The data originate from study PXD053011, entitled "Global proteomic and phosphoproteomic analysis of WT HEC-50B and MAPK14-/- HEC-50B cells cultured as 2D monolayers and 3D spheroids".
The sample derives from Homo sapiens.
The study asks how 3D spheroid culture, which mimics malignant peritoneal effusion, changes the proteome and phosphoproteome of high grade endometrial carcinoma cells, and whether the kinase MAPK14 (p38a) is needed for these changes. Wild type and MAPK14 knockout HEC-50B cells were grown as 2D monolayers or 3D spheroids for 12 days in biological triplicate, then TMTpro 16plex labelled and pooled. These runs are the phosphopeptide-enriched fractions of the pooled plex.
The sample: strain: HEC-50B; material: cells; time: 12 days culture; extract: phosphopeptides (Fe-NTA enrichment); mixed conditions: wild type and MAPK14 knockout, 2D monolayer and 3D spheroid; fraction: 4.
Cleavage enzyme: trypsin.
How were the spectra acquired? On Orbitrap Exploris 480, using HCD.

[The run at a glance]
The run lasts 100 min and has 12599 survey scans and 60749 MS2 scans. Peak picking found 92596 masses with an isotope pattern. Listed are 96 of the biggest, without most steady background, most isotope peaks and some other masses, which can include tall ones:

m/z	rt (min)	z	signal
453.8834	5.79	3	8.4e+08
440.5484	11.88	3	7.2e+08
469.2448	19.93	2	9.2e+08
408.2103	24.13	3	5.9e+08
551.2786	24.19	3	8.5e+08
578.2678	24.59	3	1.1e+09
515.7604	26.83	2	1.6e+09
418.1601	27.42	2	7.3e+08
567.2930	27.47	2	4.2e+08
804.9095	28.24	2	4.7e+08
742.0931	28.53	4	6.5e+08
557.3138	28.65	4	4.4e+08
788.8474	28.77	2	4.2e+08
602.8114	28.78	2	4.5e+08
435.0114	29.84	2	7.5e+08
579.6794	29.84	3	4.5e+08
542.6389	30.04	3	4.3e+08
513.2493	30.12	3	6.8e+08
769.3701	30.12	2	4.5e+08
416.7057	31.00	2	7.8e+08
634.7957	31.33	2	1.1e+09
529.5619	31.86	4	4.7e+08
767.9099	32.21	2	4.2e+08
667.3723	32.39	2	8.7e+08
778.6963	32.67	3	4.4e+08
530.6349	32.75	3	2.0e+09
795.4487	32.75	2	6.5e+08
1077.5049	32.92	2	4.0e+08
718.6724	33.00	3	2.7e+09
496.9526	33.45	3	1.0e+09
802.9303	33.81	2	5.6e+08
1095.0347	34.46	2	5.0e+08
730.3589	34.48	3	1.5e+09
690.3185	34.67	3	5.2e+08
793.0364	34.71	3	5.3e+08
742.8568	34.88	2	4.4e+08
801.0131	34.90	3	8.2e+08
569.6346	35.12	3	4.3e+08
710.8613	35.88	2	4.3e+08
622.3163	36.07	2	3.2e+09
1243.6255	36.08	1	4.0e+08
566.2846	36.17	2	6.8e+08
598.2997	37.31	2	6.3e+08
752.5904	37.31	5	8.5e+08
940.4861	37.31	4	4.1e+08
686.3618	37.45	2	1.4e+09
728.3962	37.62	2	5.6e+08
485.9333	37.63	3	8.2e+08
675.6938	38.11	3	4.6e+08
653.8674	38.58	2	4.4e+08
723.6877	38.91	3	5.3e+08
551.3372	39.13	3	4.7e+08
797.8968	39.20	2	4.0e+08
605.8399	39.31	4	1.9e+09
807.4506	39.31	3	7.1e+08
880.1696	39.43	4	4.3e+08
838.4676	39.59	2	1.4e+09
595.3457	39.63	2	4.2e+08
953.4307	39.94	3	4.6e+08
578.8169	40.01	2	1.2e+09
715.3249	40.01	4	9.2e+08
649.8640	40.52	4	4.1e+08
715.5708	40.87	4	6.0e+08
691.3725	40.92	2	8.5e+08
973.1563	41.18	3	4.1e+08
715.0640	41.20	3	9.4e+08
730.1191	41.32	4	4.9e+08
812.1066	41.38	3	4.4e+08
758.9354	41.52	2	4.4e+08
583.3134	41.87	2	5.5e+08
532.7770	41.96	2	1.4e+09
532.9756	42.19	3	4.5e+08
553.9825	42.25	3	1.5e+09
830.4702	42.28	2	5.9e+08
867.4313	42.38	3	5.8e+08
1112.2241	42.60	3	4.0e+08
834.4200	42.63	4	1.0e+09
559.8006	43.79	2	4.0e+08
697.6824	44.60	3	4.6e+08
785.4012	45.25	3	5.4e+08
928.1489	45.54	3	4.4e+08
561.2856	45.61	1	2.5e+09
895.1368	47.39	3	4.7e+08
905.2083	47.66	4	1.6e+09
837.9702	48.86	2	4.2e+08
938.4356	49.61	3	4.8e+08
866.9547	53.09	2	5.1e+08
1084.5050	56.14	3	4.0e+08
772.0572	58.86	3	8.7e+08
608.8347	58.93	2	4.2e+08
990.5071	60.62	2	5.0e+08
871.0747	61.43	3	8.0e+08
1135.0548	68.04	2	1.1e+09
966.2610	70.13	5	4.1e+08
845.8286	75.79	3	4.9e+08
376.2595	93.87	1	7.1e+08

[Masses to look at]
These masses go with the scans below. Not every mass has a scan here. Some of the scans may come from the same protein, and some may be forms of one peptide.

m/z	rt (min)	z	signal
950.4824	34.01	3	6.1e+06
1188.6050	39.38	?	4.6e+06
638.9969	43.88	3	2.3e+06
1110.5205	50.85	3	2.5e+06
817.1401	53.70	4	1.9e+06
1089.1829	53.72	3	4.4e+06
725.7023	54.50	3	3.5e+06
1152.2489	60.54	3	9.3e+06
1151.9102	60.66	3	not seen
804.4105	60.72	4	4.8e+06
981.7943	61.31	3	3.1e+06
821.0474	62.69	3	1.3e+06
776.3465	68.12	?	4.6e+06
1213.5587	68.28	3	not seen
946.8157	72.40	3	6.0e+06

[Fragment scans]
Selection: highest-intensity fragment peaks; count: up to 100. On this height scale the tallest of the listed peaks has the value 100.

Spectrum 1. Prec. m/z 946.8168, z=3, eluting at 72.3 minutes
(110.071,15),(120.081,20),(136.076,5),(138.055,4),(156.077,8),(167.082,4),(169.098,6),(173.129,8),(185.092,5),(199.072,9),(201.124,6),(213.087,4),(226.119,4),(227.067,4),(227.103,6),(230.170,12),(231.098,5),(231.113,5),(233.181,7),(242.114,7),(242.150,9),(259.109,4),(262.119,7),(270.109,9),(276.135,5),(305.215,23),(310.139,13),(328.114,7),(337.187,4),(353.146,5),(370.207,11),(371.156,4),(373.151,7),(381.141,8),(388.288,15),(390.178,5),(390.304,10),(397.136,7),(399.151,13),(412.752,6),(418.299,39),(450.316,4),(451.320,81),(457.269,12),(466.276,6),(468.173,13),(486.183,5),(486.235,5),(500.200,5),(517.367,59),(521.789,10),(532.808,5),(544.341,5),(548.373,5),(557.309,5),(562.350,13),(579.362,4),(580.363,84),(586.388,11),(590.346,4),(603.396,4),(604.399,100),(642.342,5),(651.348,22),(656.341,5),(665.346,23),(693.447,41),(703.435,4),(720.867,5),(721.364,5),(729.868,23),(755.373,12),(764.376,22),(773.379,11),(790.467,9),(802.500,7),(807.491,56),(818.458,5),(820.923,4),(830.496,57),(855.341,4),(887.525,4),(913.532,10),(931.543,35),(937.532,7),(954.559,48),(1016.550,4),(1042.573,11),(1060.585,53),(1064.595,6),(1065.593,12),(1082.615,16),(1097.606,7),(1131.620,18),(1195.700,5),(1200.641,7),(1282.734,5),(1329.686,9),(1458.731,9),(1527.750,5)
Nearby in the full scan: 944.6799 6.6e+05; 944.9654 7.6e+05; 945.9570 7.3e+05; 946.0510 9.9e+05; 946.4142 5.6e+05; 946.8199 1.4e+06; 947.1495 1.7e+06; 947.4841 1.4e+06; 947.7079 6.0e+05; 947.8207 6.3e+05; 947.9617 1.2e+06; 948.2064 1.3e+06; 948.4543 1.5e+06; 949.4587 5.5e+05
Candidates, best first:
1. (tmtpro)-LVSPETEAS(ph)EESLQFNLEK(tmtpro), 0.99
Assigned peaks: 120.08 imm. F | 167.08 SP-18 internal | 173.13 SL-28 internal | 185.09 SP internal | 201.12 SL internal | 213.09 ET-18 internal | 227.10 PE internal | 231.10 ET internal | 242.15 LQ internal | 262.12 FN internal | 276.14 QF internal | 305.22 intact tag | 390.18 QFN internal | 390.30 a1 | 418.30 b1 | 451.32 y1 | 517.37 b2 | 532.81 y6-18^2 | 562.35 y2-18 | 580.36 y2 | 586.39 b3-18 | 604.40 b3 | 693.45 y3 | 790.47 y4-17 | 802.50 a5 | 807.49 y4 | 830.50 b5 | 913.53 b6-18 | 931.54 b6 | 937.53 y5-17 | 954.56 y5 | 1042.57 b7-18 | 1060.59 b7 | 1065.59 y6-17 | 1082.62 y6 | 1131.62 b8 | 1195.70 y7 | 1200.64 b9-98 | 1282.73 y8 | 1329.69 b10-98 | 1458.73 b11-98

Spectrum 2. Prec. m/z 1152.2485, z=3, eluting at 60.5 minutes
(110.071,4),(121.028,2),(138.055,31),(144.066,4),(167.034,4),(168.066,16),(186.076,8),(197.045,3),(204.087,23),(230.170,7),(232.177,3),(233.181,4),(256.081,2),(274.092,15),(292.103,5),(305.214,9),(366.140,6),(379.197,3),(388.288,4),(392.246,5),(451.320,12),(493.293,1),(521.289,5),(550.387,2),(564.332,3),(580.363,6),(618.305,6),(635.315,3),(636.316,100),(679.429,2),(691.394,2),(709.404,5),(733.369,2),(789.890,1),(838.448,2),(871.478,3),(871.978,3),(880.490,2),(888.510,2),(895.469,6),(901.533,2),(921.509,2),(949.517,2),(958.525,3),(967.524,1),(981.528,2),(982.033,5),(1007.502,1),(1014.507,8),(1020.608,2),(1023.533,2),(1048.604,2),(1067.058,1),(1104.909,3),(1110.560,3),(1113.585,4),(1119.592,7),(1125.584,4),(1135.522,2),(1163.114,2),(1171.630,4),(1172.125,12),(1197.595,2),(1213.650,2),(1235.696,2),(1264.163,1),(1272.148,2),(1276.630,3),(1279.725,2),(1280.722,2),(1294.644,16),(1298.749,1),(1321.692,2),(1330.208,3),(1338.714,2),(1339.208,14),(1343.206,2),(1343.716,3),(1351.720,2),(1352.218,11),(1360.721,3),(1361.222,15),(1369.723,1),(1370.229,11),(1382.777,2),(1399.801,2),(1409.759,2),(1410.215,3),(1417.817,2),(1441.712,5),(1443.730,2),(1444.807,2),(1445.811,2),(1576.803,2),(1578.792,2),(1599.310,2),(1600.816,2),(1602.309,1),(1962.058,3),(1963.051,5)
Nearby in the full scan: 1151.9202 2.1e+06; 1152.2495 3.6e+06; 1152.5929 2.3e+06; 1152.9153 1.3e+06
Candidates, best first:
1. (tmtpro)-SEDPPTT(ph)PIRGNLLHFPSSQGEEEK(tmtpro) with an M+1 precursor, 0.65
2. (tmtpro)-SEDPPT(ph)TPIRGNLLHFPSSQGEEEK(tmtpro) with an M+1 precursor, 0.15
3. (tmtpro)-SEDPPT(ph)TPIRGN(deam)LLHFPSSQGEEEK(tmtpro), 0.15
Assigned peaks for the leading candidate: 110.07 imm. H | 305.21 intact tag | 392.25 b1 | 451.32 y1 | 493.29 a2 | 521.29 b2 | 580.36 y2 | 618.31 b3-18 | 636.32 b3 | 691.39 y3-18 | 709.40 y3 | 733.37 b4 | 789.89 y11^2 | 838.45 y4 | 895.47 y5 | 1014.51 b7-98 | 1023.53 y6 | 1110.56 y7 | 1163.11 y18-17^2 | 1171.63 y18^2 | 1172.13 y18^2+i | 1197.60 y8 | 1276.63 y9-18 | 1294.64 y9 | 1360.72 y22-98^2 | 1361.22 y22-98^2+i | 1441.71 y10

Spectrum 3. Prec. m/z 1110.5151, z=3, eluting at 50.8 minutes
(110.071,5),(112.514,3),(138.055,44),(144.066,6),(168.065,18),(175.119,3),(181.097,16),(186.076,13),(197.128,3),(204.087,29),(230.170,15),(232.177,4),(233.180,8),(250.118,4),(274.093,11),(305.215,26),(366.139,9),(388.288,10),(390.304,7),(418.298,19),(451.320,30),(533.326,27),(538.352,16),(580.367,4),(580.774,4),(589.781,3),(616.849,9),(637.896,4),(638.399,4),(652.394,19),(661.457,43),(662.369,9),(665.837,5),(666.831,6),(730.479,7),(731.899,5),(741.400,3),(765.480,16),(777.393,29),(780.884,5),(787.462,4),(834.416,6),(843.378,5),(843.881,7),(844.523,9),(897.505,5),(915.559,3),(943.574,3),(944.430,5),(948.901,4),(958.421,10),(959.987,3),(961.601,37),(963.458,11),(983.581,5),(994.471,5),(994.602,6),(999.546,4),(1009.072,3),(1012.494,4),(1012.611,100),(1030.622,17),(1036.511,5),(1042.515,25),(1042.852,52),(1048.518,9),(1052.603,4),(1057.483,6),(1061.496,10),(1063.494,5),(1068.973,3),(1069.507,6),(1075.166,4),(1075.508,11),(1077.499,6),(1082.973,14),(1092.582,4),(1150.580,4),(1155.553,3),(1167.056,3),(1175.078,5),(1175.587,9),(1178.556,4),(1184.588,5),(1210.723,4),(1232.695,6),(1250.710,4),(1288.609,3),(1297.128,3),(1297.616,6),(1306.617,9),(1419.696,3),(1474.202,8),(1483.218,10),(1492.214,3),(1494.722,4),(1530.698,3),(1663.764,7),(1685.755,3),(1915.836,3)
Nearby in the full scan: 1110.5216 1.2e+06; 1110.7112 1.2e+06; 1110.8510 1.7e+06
Candidates, best first:
1. (tmtpro)-IDEDGENTQIEDT(ph)EPMS(ph)PVLNSK(tmtpro), 0.90
Assigned peaks: 305.22 intact tag | 390.30 a1 | 418.30 b1 | 451.32 y1 | 533.33 b2 | 538.35 y2 | 652.39 y3 | 662.37 b3 | 765.48 y4 | 777.39 b4 | 834.42 b5 | 961.60 y6 | 963.46 b6 | 1030.62 y7-98 | 1077.50 b7 | 1178.56 b8 | 1288.61 b9-18 | 1306.62 b9 | 1419.70 b10 | 1663.76 b12

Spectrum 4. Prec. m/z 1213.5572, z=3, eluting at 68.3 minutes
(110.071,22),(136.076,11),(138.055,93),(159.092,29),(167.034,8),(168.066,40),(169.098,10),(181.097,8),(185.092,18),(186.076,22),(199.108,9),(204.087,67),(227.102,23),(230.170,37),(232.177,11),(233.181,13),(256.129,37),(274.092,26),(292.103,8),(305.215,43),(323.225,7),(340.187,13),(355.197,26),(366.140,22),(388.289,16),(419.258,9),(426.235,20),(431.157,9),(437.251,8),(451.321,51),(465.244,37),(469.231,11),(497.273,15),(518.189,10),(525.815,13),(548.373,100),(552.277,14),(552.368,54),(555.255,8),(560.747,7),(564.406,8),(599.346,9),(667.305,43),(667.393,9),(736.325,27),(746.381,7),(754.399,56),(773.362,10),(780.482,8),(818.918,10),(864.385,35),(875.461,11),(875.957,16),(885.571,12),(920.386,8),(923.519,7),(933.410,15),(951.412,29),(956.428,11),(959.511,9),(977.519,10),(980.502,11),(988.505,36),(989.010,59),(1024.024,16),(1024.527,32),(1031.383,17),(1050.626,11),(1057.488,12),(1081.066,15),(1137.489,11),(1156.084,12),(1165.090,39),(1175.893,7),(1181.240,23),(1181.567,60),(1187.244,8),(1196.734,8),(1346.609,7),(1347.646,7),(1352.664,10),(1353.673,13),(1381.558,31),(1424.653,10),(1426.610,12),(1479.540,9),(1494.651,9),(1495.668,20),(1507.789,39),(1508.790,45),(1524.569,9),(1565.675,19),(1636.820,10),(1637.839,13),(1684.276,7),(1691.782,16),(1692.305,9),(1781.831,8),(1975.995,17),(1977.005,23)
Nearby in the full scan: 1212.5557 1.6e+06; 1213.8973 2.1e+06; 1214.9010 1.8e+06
Candidates, best first:
1. (tmtpro)-C(cam)SDS(ph)QSWEDIAPEIEPC(cam)AENRLDTK(tmtpro), 0.95
Assigned peaks: 159.09 imm. W | 305.22 intact tag | 340.19 PEI internal | 431.16 WED internal | 437.25 a1 | 451.32 y1 | 465.24 b1 | 469.23 PEIE internal | 518.19 SWED internal | 525.82 y6^2 | 552.28 b2 | 552.37 y2 | 667.31 b3 | 667.39 y3 | 736.33 b4-98 | 754.40 y10^2 | 780.48 y4 | 818.92 y11^2 | 864.39 b5-98 | 875.46 y12^2 | 875.96 y12^2+i | 951.41 b6-98 | 988.51 y14^2 | 989.01 y14^2+i | 1024.02 y15^2 | 1024.53 y15^2+i | 1031.38 b6-18 | 1050.63 y6 | 1137.49 b7-98 | 1381.56 b9-98 | 1479.54 b9 | 1494.65 b10-98 | 1507.79 y10 | 1508.79 y10+i | 1565.68 b11-98 | 1636.82 y11 | 1976.00 y14 | 1977.01 y14+i

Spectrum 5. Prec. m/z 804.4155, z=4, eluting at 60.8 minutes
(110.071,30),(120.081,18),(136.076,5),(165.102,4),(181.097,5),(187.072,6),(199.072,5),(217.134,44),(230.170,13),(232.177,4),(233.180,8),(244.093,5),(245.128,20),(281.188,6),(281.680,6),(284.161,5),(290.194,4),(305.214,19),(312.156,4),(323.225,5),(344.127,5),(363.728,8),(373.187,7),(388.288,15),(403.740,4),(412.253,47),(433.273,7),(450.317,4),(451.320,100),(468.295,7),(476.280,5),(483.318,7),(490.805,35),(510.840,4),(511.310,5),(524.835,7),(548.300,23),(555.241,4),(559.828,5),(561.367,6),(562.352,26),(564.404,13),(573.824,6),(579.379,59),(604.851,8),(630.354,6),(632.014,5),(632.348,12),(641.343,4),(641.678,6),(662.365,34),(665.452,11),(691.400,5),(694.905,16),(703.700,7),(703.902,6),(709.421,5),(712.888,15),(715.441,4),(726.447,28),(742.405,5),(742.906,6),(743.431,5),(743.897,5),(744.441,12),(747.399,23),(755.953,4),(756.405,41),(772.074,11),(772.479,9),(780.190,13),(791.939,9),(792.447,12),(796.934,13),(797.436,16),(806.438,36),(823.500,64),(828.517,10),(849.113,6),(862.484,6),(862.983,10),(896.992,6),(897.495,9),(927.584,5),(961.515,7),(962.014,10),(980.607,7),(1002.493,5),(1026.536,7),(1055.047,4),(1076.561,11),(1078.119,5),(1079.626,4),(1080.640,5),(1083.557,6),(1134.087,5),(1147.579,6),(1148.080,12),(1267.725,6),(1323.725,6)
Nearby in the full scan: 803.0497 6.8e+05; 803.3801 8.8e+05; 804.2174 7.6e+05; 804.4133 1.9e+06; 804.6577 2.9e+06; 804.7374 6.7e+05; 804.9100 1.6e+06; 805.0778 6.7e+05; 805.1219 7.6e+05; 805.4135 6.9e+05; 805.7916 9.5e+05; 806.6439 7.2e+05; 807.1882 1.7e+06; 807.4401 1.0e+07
Candidates, best first:
1. (tmtpro)-QDK(tmtpro)PMDTS(ph)VLSEEGGEPFQK(tmtpro), 0.70
2. (tmtpro)-QDK(tmtpro)PMDTSVLS(ph)EEGGEPFQK(tmtpro), 0.15
3. anything else, 0.15
Localization is not certain.
Assigned peaks for the leading candidate: 120.08 imm. F | 187.07 EG internal | 217.13 PF-28 internal | 244.09 EGG internal | 245.13 PF internal | 281.68 y2-17^2 | 290.19 y2^2 | 305.21 intact tag | 344.13 PMD internal | 363.73 y3^2 | 373.19 PFQ internal | 403.74 y4-17^2 | 412.25 y4^2 | 433.27 b1 | 451.32 y1 | 490.81 b3^2 | 548.30 b2 | 561.37 y2-18 | 562.35 y2-17 | 579.38 y2 | 604.85 b5^2 | 662.37 b6^2 | 709.42 y3-17 | 712.89 b7^2 | 726.45 y3 | 747.40 b8-98^2 | 796.93 b9-98^2 | 797.44 b9-98^2+i | 823.50 y4 | 896.99 b11-98^2 | 897.50 b11-98^2+i | 961.52 b12-98^2 | 962.01 b12-98^2+i | 980.61 b3 | 1147.58 b16-98^2 | 1148.08 b16-98^2+i | 1323.73 b6

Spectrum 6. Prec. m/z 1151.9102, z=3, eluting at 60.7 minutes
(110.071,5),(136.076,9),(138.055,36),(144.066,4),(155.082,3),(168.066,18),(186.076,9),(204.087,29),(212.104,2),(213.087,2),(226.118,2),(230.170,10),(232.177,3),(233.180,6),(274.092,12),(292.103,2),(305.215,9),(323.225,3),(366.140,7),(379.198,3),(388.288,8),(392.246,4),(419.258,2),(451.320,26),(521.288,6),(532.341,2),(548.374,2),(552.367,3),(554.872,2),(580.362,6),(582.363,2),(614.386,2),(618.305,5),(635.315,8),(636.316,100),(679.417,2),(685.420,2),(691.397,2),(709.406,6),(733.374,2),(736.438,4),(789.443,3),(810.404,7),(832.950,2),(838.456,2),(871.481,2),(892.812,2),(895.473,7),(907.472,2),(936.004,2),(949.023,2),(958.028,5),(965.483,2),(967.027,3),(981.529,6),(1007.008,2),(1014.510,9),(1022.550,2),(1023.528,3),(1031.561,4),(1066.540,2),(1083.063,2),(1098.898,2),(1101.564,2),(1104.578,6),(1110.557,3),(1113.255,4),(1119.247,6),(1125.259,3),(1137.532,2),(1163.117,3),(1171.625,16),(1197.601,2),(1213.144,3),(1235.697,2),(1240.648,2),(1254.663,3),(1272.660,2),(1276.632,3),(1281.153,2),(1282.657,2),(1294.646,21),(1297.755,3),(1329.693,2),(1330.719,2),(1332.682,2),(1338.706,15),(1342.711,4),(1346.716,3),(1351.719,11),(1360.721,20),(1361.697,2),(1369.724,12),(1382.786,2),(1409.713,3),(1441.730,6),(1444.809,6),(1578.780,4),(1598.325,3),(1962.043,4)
Candidates, best first:
1. (tmtpro)-SEDPPTT(ph)PIRGNLLHFPSSQGEEEK(tmtpro), 0.95
Assigned peaks: 110.07 imm. H | 213.09 DP internal | 305.22 intact tag | 392.25 b1 | 451.32 y1 | 521.29 b2 | 580.36 y2 | 618.31 b3-18 | 636.32 b3 | 691.40 y3-18 | 709.41 y3 | 733.37 b4 | 832.95 b13-98^2 | 838.46 y4 | 895.47 y5 | 958.03 b15-98^2 | 1007.01 b15^2 | 1014.51 b7-98 | 1023.53 y6 | 1031.56 b16-98^2 | 1066.54 y16^2 | 1110.56 y7 | 1119.25 p-98^3 | 1163.12 y18-17^2 | 1171.63 y18^2 | 1197.60 y8 | 1213.14 y19-98^2 | 1276.63 y9-18 | 1294.65 y9 | 1360.72 y22-98^2 | 1409.71 y22^2 | 1441.73 y10 | 1578.78 y11

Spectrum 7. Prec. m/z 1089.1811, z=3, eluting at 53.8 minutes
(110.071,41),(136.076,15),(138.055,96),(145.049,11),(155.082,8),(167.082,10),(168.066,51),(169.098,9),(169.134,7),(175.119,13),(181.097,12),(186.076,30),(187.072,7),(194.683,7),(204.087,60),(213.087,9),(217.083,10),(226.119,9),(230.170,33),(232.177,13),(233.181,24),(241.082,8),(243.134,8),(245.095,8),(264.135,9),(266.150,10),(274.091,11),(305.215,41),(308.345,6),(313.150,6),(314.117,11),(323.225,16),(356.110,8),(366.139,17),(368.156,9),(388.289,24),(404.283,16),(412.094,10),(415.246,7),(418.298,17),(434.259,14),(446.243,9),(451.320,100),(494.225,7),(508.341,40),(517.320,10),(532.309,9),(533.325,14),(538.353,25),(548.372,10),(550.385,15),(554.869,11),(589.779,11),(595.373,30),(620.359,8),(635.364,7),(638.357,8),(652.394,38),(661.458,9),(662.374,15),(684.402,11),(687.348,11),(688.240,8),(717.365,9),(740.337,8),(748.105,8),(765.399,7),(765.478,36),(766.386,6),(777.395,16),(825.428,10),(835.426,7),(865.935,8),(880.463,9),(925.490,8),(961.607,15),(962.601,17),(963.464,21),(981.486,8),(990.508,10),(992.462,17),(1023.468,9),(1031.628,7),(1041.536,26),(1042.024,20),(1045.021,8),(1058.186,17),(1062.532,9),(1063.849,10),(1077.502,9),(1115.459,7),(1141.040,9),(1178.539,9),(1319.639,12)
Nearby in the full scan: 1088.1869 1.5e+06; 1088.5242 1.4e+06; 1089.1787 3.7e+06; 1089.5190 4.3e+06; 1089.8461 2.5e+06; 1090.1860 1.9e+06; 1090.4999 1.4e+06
Against scan 3, this peptide measures about 64.00 Da lighter. The peaks in common include that scan's b6, b7, b8, y1, y2, y3, y4 and y6.
Candidates, best first:
1. (tmtpro)-IDEDGENTQIEDTEPM(ox)S(ph)PVLNSK(tmtpro), 0.90
2. (tmtpro)-IDEDGENTQIEDT(ph)EPM(ox)SPVLNSK(tmtpro), 0.05
Localization is not certain.
Assigned peaks for the leading candidate: 305.22 intact tag | 412.09 PM(ox)S(ph) internal | 418.30 b1 | 451.32 y1 | 533.33 b2 | 538.35 y2 | 635.36 y3-17 | 652.39 y3 | 662.37 b3 | 765.48 y4 | 777.40 b4 | 961.61 y6 | 963.46 b6 | 1077.50 b7 | 1178.54 b8

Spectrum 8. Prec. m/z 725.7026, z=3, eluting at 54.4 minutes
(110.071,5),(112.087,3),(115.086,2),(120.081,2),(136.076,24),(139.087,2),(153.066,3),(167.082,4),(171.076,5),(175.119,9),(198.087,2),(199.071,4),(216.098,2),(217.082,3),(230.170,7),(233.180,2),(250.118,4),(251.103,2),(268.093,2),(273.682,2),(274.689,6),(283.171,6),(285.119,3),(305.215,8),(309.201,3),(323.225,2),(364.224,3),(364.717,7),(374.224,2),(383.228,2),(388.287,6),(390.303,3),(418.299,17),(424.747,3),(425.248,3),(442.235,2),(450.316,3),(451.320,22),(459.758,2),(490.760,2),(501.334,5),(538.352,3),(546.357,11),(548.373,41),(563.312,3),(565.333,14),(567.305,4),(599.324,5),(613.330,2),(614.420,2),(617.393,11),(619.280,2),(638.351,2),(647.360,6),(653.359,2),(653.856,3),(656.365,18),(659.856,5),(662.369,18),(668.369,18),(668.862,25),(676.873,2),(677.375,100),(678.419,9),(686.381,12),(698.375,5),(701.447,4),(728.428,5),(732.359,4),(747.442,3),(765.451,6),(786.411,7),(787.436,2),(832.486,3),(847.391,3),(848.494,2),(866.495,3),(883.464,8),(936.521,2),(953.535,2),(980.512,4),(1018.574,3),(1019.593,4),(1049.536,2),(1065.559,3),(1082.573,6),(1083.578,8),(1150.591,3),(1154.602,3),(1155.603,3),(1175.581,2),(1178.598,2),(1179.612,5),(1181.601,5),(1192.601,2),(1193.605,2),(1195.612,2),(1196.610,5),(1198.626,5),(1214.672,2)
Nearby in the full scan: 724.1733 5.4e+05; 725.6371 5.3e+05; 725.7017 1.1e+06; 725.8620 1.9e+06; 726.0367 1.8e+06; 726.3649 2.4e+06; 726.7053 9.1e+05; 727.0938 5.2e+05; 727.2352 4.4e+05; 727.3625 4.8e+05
Candidates, best first:
1. (tmtpro)-LM(ox)LSTSEYSQS(ph)PK(tmtpro), 0.98
Assigned peaks: 136.08 imm. Y | 274.69 y2^2 | 305.22 intact tag | 309.20 y3-98^2 | 390.30 a1 | 418.30 b1 | 451.32 y1 | 501.33 b2-64 | 548.37 y2 | 565.33 b2 | 614.42 b3-64 | 617.39 y3-98 | 678.42 b3 | 701.45 b4-64 | 747.44 b4-18 | 765.45 b4 | 832.49 y5-98 | 848.49 b5-18 | 866.50 b5 | 953.54 b6 | 1018.57 b7-64 | 1082.57 b7

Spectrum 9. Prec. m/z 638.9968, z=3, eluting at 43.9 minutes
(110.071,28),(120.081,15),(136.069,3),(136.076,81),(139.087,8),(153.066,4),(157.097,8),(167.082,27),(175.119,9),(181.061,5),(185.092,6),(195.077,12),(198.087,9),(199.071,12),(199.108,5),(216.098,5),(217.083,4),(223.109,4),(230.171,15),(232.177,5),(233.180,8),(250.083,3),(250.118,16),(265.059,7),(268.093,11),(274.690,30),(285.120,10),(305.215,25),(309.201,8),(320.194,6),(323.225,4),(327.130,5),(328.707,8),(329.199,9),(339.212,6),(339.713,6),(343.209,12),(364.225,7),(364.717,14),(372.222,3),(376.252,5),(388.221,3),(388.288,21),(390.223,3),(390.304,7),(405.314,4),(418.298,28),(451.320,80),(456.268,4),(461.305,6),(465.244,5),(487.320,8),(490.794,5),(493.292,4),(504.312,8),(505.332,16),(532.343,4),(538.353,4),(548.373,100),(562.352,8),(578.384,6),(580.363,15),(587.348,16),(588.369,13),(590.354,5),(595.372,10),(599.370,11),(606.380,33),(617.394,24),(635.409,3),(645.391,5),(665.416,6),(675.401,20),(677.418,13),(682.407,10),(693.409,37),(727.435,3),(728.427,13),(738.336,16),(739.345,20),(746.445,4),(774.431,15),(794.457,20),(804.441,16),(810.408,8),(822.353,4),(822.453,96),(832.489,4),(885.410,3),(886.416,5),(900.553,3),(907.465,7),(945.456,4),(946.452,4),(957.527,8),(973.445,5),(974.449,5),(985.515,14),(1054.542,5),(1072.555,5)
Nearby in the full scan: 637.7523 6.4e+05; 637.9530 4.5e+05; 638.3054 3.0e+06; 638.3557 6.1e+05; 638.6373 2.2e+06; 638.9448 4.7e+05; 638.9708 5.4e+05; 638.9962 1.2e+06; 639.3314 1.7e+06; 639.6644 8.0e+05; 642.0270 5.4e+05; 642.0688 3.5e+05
Relative to scan 8, this peptide measures about 260.12 Da lighter. Shared peaks include that scan's b1, y1, y2 and y2^2. Shifted by that mass: that scan's b4 to 505.33 (b2 here), b5 to 606.38 (b3 here), b6 to 693.41 (b4 here), b7 to 822.45 (b5 here).
Candidates, best first:
1. (tmtpro)-LSTSEYSQS(ph)PK(tmtpro), 0.98
Assigned peaks: 136.08 imm. Y | 198.09 SQ-18 internal | 199.07 SE-18 internal | 216.10 SQ internal | 217.08 SE internal | 265.06 S(ph)P internal | 274.69 y2^2 | 305.22 intact tag | 309.20 y3-98^2 | 390.30 a1 | 418.30 b1 | 451.32 y1 | 487.32 b2-18 | 505.33 b2 | 548.37 y2 | 578.38 a3 | 588.37 b3-18 | 606.38 b3 | 617.39 y3-98 | 665.42 a4 | 675.40 b4-18 | 693.41 b4 | 794.46 a5 | 804.44 b5-18 | 822.45 b5 | 832.49 y5-98 | 957.53 a6 | 985.52 b6 | 1054.54 b7-18 | 1072.56 b7

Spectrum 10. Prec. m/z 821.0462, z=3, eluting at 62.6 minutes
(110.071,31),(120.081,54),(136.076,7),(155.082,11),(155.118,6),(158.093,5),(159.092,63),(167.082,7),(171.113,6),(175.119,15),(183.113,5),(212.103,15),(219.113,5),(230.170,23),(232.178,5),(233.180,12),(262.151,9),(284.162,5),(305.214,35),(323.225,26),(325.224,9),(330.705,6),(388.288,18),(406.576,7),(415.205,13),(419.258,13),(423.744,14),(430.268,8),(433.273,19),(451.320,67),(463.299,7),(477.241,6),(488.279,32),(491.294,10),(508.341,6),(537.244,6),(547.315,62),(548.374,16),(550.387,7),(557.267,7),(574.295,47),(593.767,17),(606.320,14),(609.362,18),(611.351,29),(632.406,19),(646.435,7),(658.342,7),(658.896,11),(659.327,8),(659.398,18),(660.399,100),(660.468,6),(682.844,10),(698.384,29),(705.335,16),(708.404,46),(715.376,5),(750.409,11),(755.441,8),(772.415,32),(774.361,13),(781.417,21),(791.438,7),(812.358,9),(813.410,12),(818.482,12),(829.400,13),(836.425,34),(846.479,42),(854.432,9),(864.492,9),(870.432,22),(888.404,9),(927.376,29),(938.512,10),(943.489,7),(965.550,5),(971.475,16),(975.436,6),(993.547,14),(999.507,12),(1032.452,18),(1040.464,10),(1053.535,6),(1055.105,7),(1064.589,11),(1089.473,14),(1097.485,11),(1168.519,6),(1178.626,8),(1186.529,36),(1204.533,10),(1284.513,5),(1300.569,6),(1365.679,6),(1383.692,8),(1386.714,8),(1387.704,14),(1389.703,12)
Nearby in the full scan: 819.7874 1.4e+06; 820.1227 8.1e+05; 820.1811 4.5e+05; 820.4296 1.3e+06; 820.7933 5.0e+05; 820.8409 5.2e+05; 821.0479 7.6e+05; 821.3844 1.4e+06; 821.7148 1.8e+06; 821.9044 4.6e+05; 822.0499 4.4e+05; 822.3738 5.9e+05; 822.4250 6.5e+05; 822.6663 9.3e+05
Candidates, best first:
1. (tmtpro)-NS(ph)PEDLGLS(ph)LTGDSC(cam)K(tmtpro), 0.98
Assigned peaks: 305.21 intact tag | 419.26 b1 | 451.32 y1 | 477.24 y6-18^2 | 488.28 b2-98 | 611.35 y2 | 698.38 y3 | 812.36 b4 | 813.41 y4 | 829.40 b5-98 | 870.43 y5 | 927.38 b5 | 971.48 y6 | 999.51 b7-98 | 1040.46 b6 | 1097.49 b7

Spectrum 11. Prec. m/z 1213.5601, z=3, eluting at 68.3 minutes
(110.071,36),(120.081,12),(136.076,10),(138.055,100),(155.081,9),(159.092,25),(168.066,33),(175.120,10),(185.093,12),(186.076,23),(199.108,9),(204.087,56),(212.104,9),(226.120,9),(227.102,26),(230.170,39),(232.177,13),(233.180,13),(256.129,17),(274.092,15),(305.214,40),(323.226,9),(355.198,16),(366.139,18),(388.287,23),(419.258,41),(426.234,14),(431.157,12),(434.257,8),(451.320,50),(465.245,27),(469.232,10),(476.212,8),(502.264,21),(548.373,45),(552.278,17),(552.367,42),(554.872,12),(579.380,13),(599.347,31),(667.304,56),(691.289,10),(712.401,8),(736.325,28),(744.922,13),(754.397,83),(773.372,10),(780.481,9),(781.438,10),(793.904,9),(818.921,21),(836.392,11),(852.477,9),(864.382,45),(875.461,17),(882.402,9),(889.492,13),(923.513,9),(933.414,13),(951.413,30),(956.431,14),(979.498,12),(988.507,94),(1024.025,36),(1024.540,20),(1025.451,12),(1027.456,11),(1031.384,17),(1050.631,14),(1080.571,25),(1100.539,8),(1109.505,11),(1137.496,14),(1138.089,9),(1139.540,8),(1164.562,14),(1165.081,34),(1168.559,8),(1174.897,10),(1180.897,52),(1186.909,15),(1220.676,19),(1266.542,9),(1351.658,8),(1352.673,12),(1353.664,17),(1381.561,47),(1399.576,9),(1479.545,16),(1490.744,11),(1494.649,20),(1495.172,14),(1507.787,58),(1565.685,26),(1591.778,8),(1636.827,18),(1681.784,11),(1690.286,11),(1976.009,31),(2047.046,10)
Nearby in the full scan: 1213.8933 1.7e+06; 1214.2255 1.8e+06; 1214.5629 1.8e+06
Same precursor as scan 4 and at about the same time. Shared peaks include scan 4's y10, y10^2, y11, y11^2, y12^2, y14, y14^2 and y15^2.
Candidates, best first:
1. (tmtpro)-C(cam)SDS(ph)QSWEDIAPEIEPC(cam)AENRLDTK(tmtpro), 0.70
2. (tmtpro)-C(cam)SDSQS(ph)WEDIAPEIEPC(cam)AENRLDTK(tmtpro), 0.30
Localization is not certain.
Assigned peaks for the leading candidate: 159.09 imm. W | 199.11 PE-28 internal | 227.10 PE internal | 305.21 intact tag | 431.16 WED internal | 451.32 y1 | 465.25 b1 | 469.23 PEIE internal | 552.28 b2 | 552.37 y2 | 667.30 b3 | 736.33 b4-98 | 754.40 y10^2 | 780.48 y4 | 818.92 y11^2 | 864.38 b5-98 | 875.46 y12^2 | 951.41 b6-98 | 979.50 y14-18^2 | 988.51 y14^2 | 1024.03 y15^2 | 1031.38 b6-18 | 1050.63 y6 | 1080.57 y16^2 | 1137.50 b7-98 | 1138.09 y17^2 | 1180.90 p-98^3 | 1266.54 b8-98 | 1381.56 b9-98 | 1479.55 b9 | 1494.65 b10-98 | 1495.17 b23-98^2 | 1507.79 y10 | 1565.69 b11-98 | 1636.83 y11 | 1976.01 y14 | 2047.05 y15

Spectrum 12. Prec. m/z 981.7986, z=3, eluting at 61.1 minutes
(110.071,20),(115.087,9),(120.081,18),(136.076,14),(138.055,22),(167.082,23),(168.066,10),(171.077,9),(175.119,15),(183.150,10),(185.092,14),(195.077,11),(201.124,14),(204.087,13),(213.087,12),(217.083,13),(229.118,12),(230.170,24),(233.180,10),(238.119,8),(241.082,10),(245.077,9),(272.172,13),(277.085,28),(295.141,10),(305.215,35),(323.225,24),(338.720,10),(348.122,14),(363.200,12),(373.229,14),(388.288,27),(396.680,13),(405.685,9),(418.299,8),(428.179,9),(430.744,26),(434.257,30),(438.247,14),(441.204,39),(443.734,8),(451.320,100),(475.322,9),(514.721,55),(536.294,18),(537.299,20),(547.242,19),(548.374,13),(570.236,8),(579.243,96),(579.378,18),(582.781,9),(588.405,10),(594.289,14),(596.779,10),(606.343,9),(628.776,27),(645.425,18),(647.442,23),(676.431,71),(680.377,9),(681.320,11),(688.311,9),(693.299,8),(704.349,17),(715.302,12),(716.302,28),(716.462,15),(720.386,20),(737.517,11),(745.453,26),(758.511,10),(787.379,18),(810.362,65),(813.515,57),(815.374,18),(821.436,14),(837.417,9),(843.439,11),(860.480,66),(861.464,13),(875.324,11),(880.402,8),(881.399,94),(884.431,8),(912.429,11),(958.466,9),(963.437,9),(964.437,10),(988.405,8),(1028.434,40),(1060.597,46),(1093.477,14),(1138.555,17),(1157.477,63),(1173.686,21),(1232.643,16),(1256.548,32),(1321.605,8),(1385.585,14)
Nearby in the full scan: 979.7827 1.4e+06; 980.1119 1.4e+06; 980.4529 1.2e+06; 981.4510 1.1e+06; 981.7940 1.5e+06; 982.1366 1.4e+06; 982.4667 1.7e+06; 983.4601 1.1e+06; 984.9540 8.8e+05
Candidates, best first:
1. (tmtpro)-EC(cam)SEAM(ox)EVETSVISIDS(ph)PQK(tmtpro), 0.99
Assigned peaks: 305.22 intact tag | 338.72 y3^2 | 348.12 EAM(ox) internal | 373.23 y4-98^2 | 430.74 y5-98^2 | 434.26 b1 | 451.32 y1 | 579.38 y2 | 594.29 b2 | 676.43 y3 | 681.32 b3 | 745.45 y4-98 | 810.36 b4 | 860.48 y5-98 | 881.40 b5 | 964.44 b6-64 | 1028.43 b6 | 1060.60 y7-98 | 1093.48 b7-64 | 1157.48 b7 | 1173.69 y8-98 | 1256.55 b8 | 1385.59 b9

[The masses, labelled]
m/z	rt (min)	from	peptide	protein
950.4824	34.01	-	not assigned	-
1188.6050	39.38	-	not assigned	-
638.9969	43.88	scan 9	(tmtpro)-LSTSEYSQS(ph)PK(tmtpro)	TP53BP1
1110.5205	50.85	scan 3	(tmtpro)-IDEDGENTQIEDT(ph)EPMS(ph)PVLNSK(tmtpro)	TP53BP1
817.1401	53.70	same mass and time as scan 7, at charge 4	(tmtpro)-IDEDGENTQIEDTEPM(ox)S(ph)PVLNSK(tmtpro) (site uncertain)	TP53BP1
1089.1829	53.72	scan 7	(tmtpro)-IDEDGENTQIEDTEPM(ox)S(ph)PVLNSK(tmtpro) (site uncertain)	TP53BP1
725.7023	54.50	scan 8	(tmtpro)-LM(ox)LSTSEYSQS(ph)PK(tmtpro)	TP53BP1
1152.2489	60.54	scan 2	(tmtpro)-SEDPPTT(ph)PIRGNLLHFPSSQGEEEK(tmtpro) with an M+1 precursor (modification uncertain)	TP53BP1
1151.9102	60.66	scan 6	(tmtpro)-SEDPPTT(ph)PIRGNLLHFPSSQGEEEK(tmtpro)	TP53BP1
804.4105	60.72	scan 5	(tmtpro)-QDK(tmtpro)PMDTS(ph)VLSEEGGEPFQK(tmtpro) (site uncertain)	TP53BP1
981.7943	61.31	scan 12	(tmtpro)-EC(cam)SEAM(ox)EVETSVISIDS(ph)PQK(tmtpro)	TP53BP1
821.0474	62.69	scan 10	(tmtpro)-NS(ph)PEDLGLS(ph)LTGDSC(cam)K(tmtpro)	TP53BP1
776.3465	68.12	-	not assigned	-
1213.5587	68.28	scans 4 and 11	(tmtpro)-C(cam)SDS(ph)QSWEDIAPEIEPC(cam)AENRLDTK(tmtpro)	TP53BP1
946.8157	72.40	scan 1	(tmtpro)-LVSPETEAS(ph)EESLQFNLEK(tmtpro)	TP53BP1

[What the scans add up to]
- Scans 1, 2, 3, 4, 5, 6, 7, 8, 9, 10, 11 and 12: 9 peptides of TP53-binding protein 1 (TP53BP1, Q12888). These scans cover residues 388-407, 499-527, 536-558, 711-730, 781-805, 991-1009 and 1050-1074 of its 1972 residues.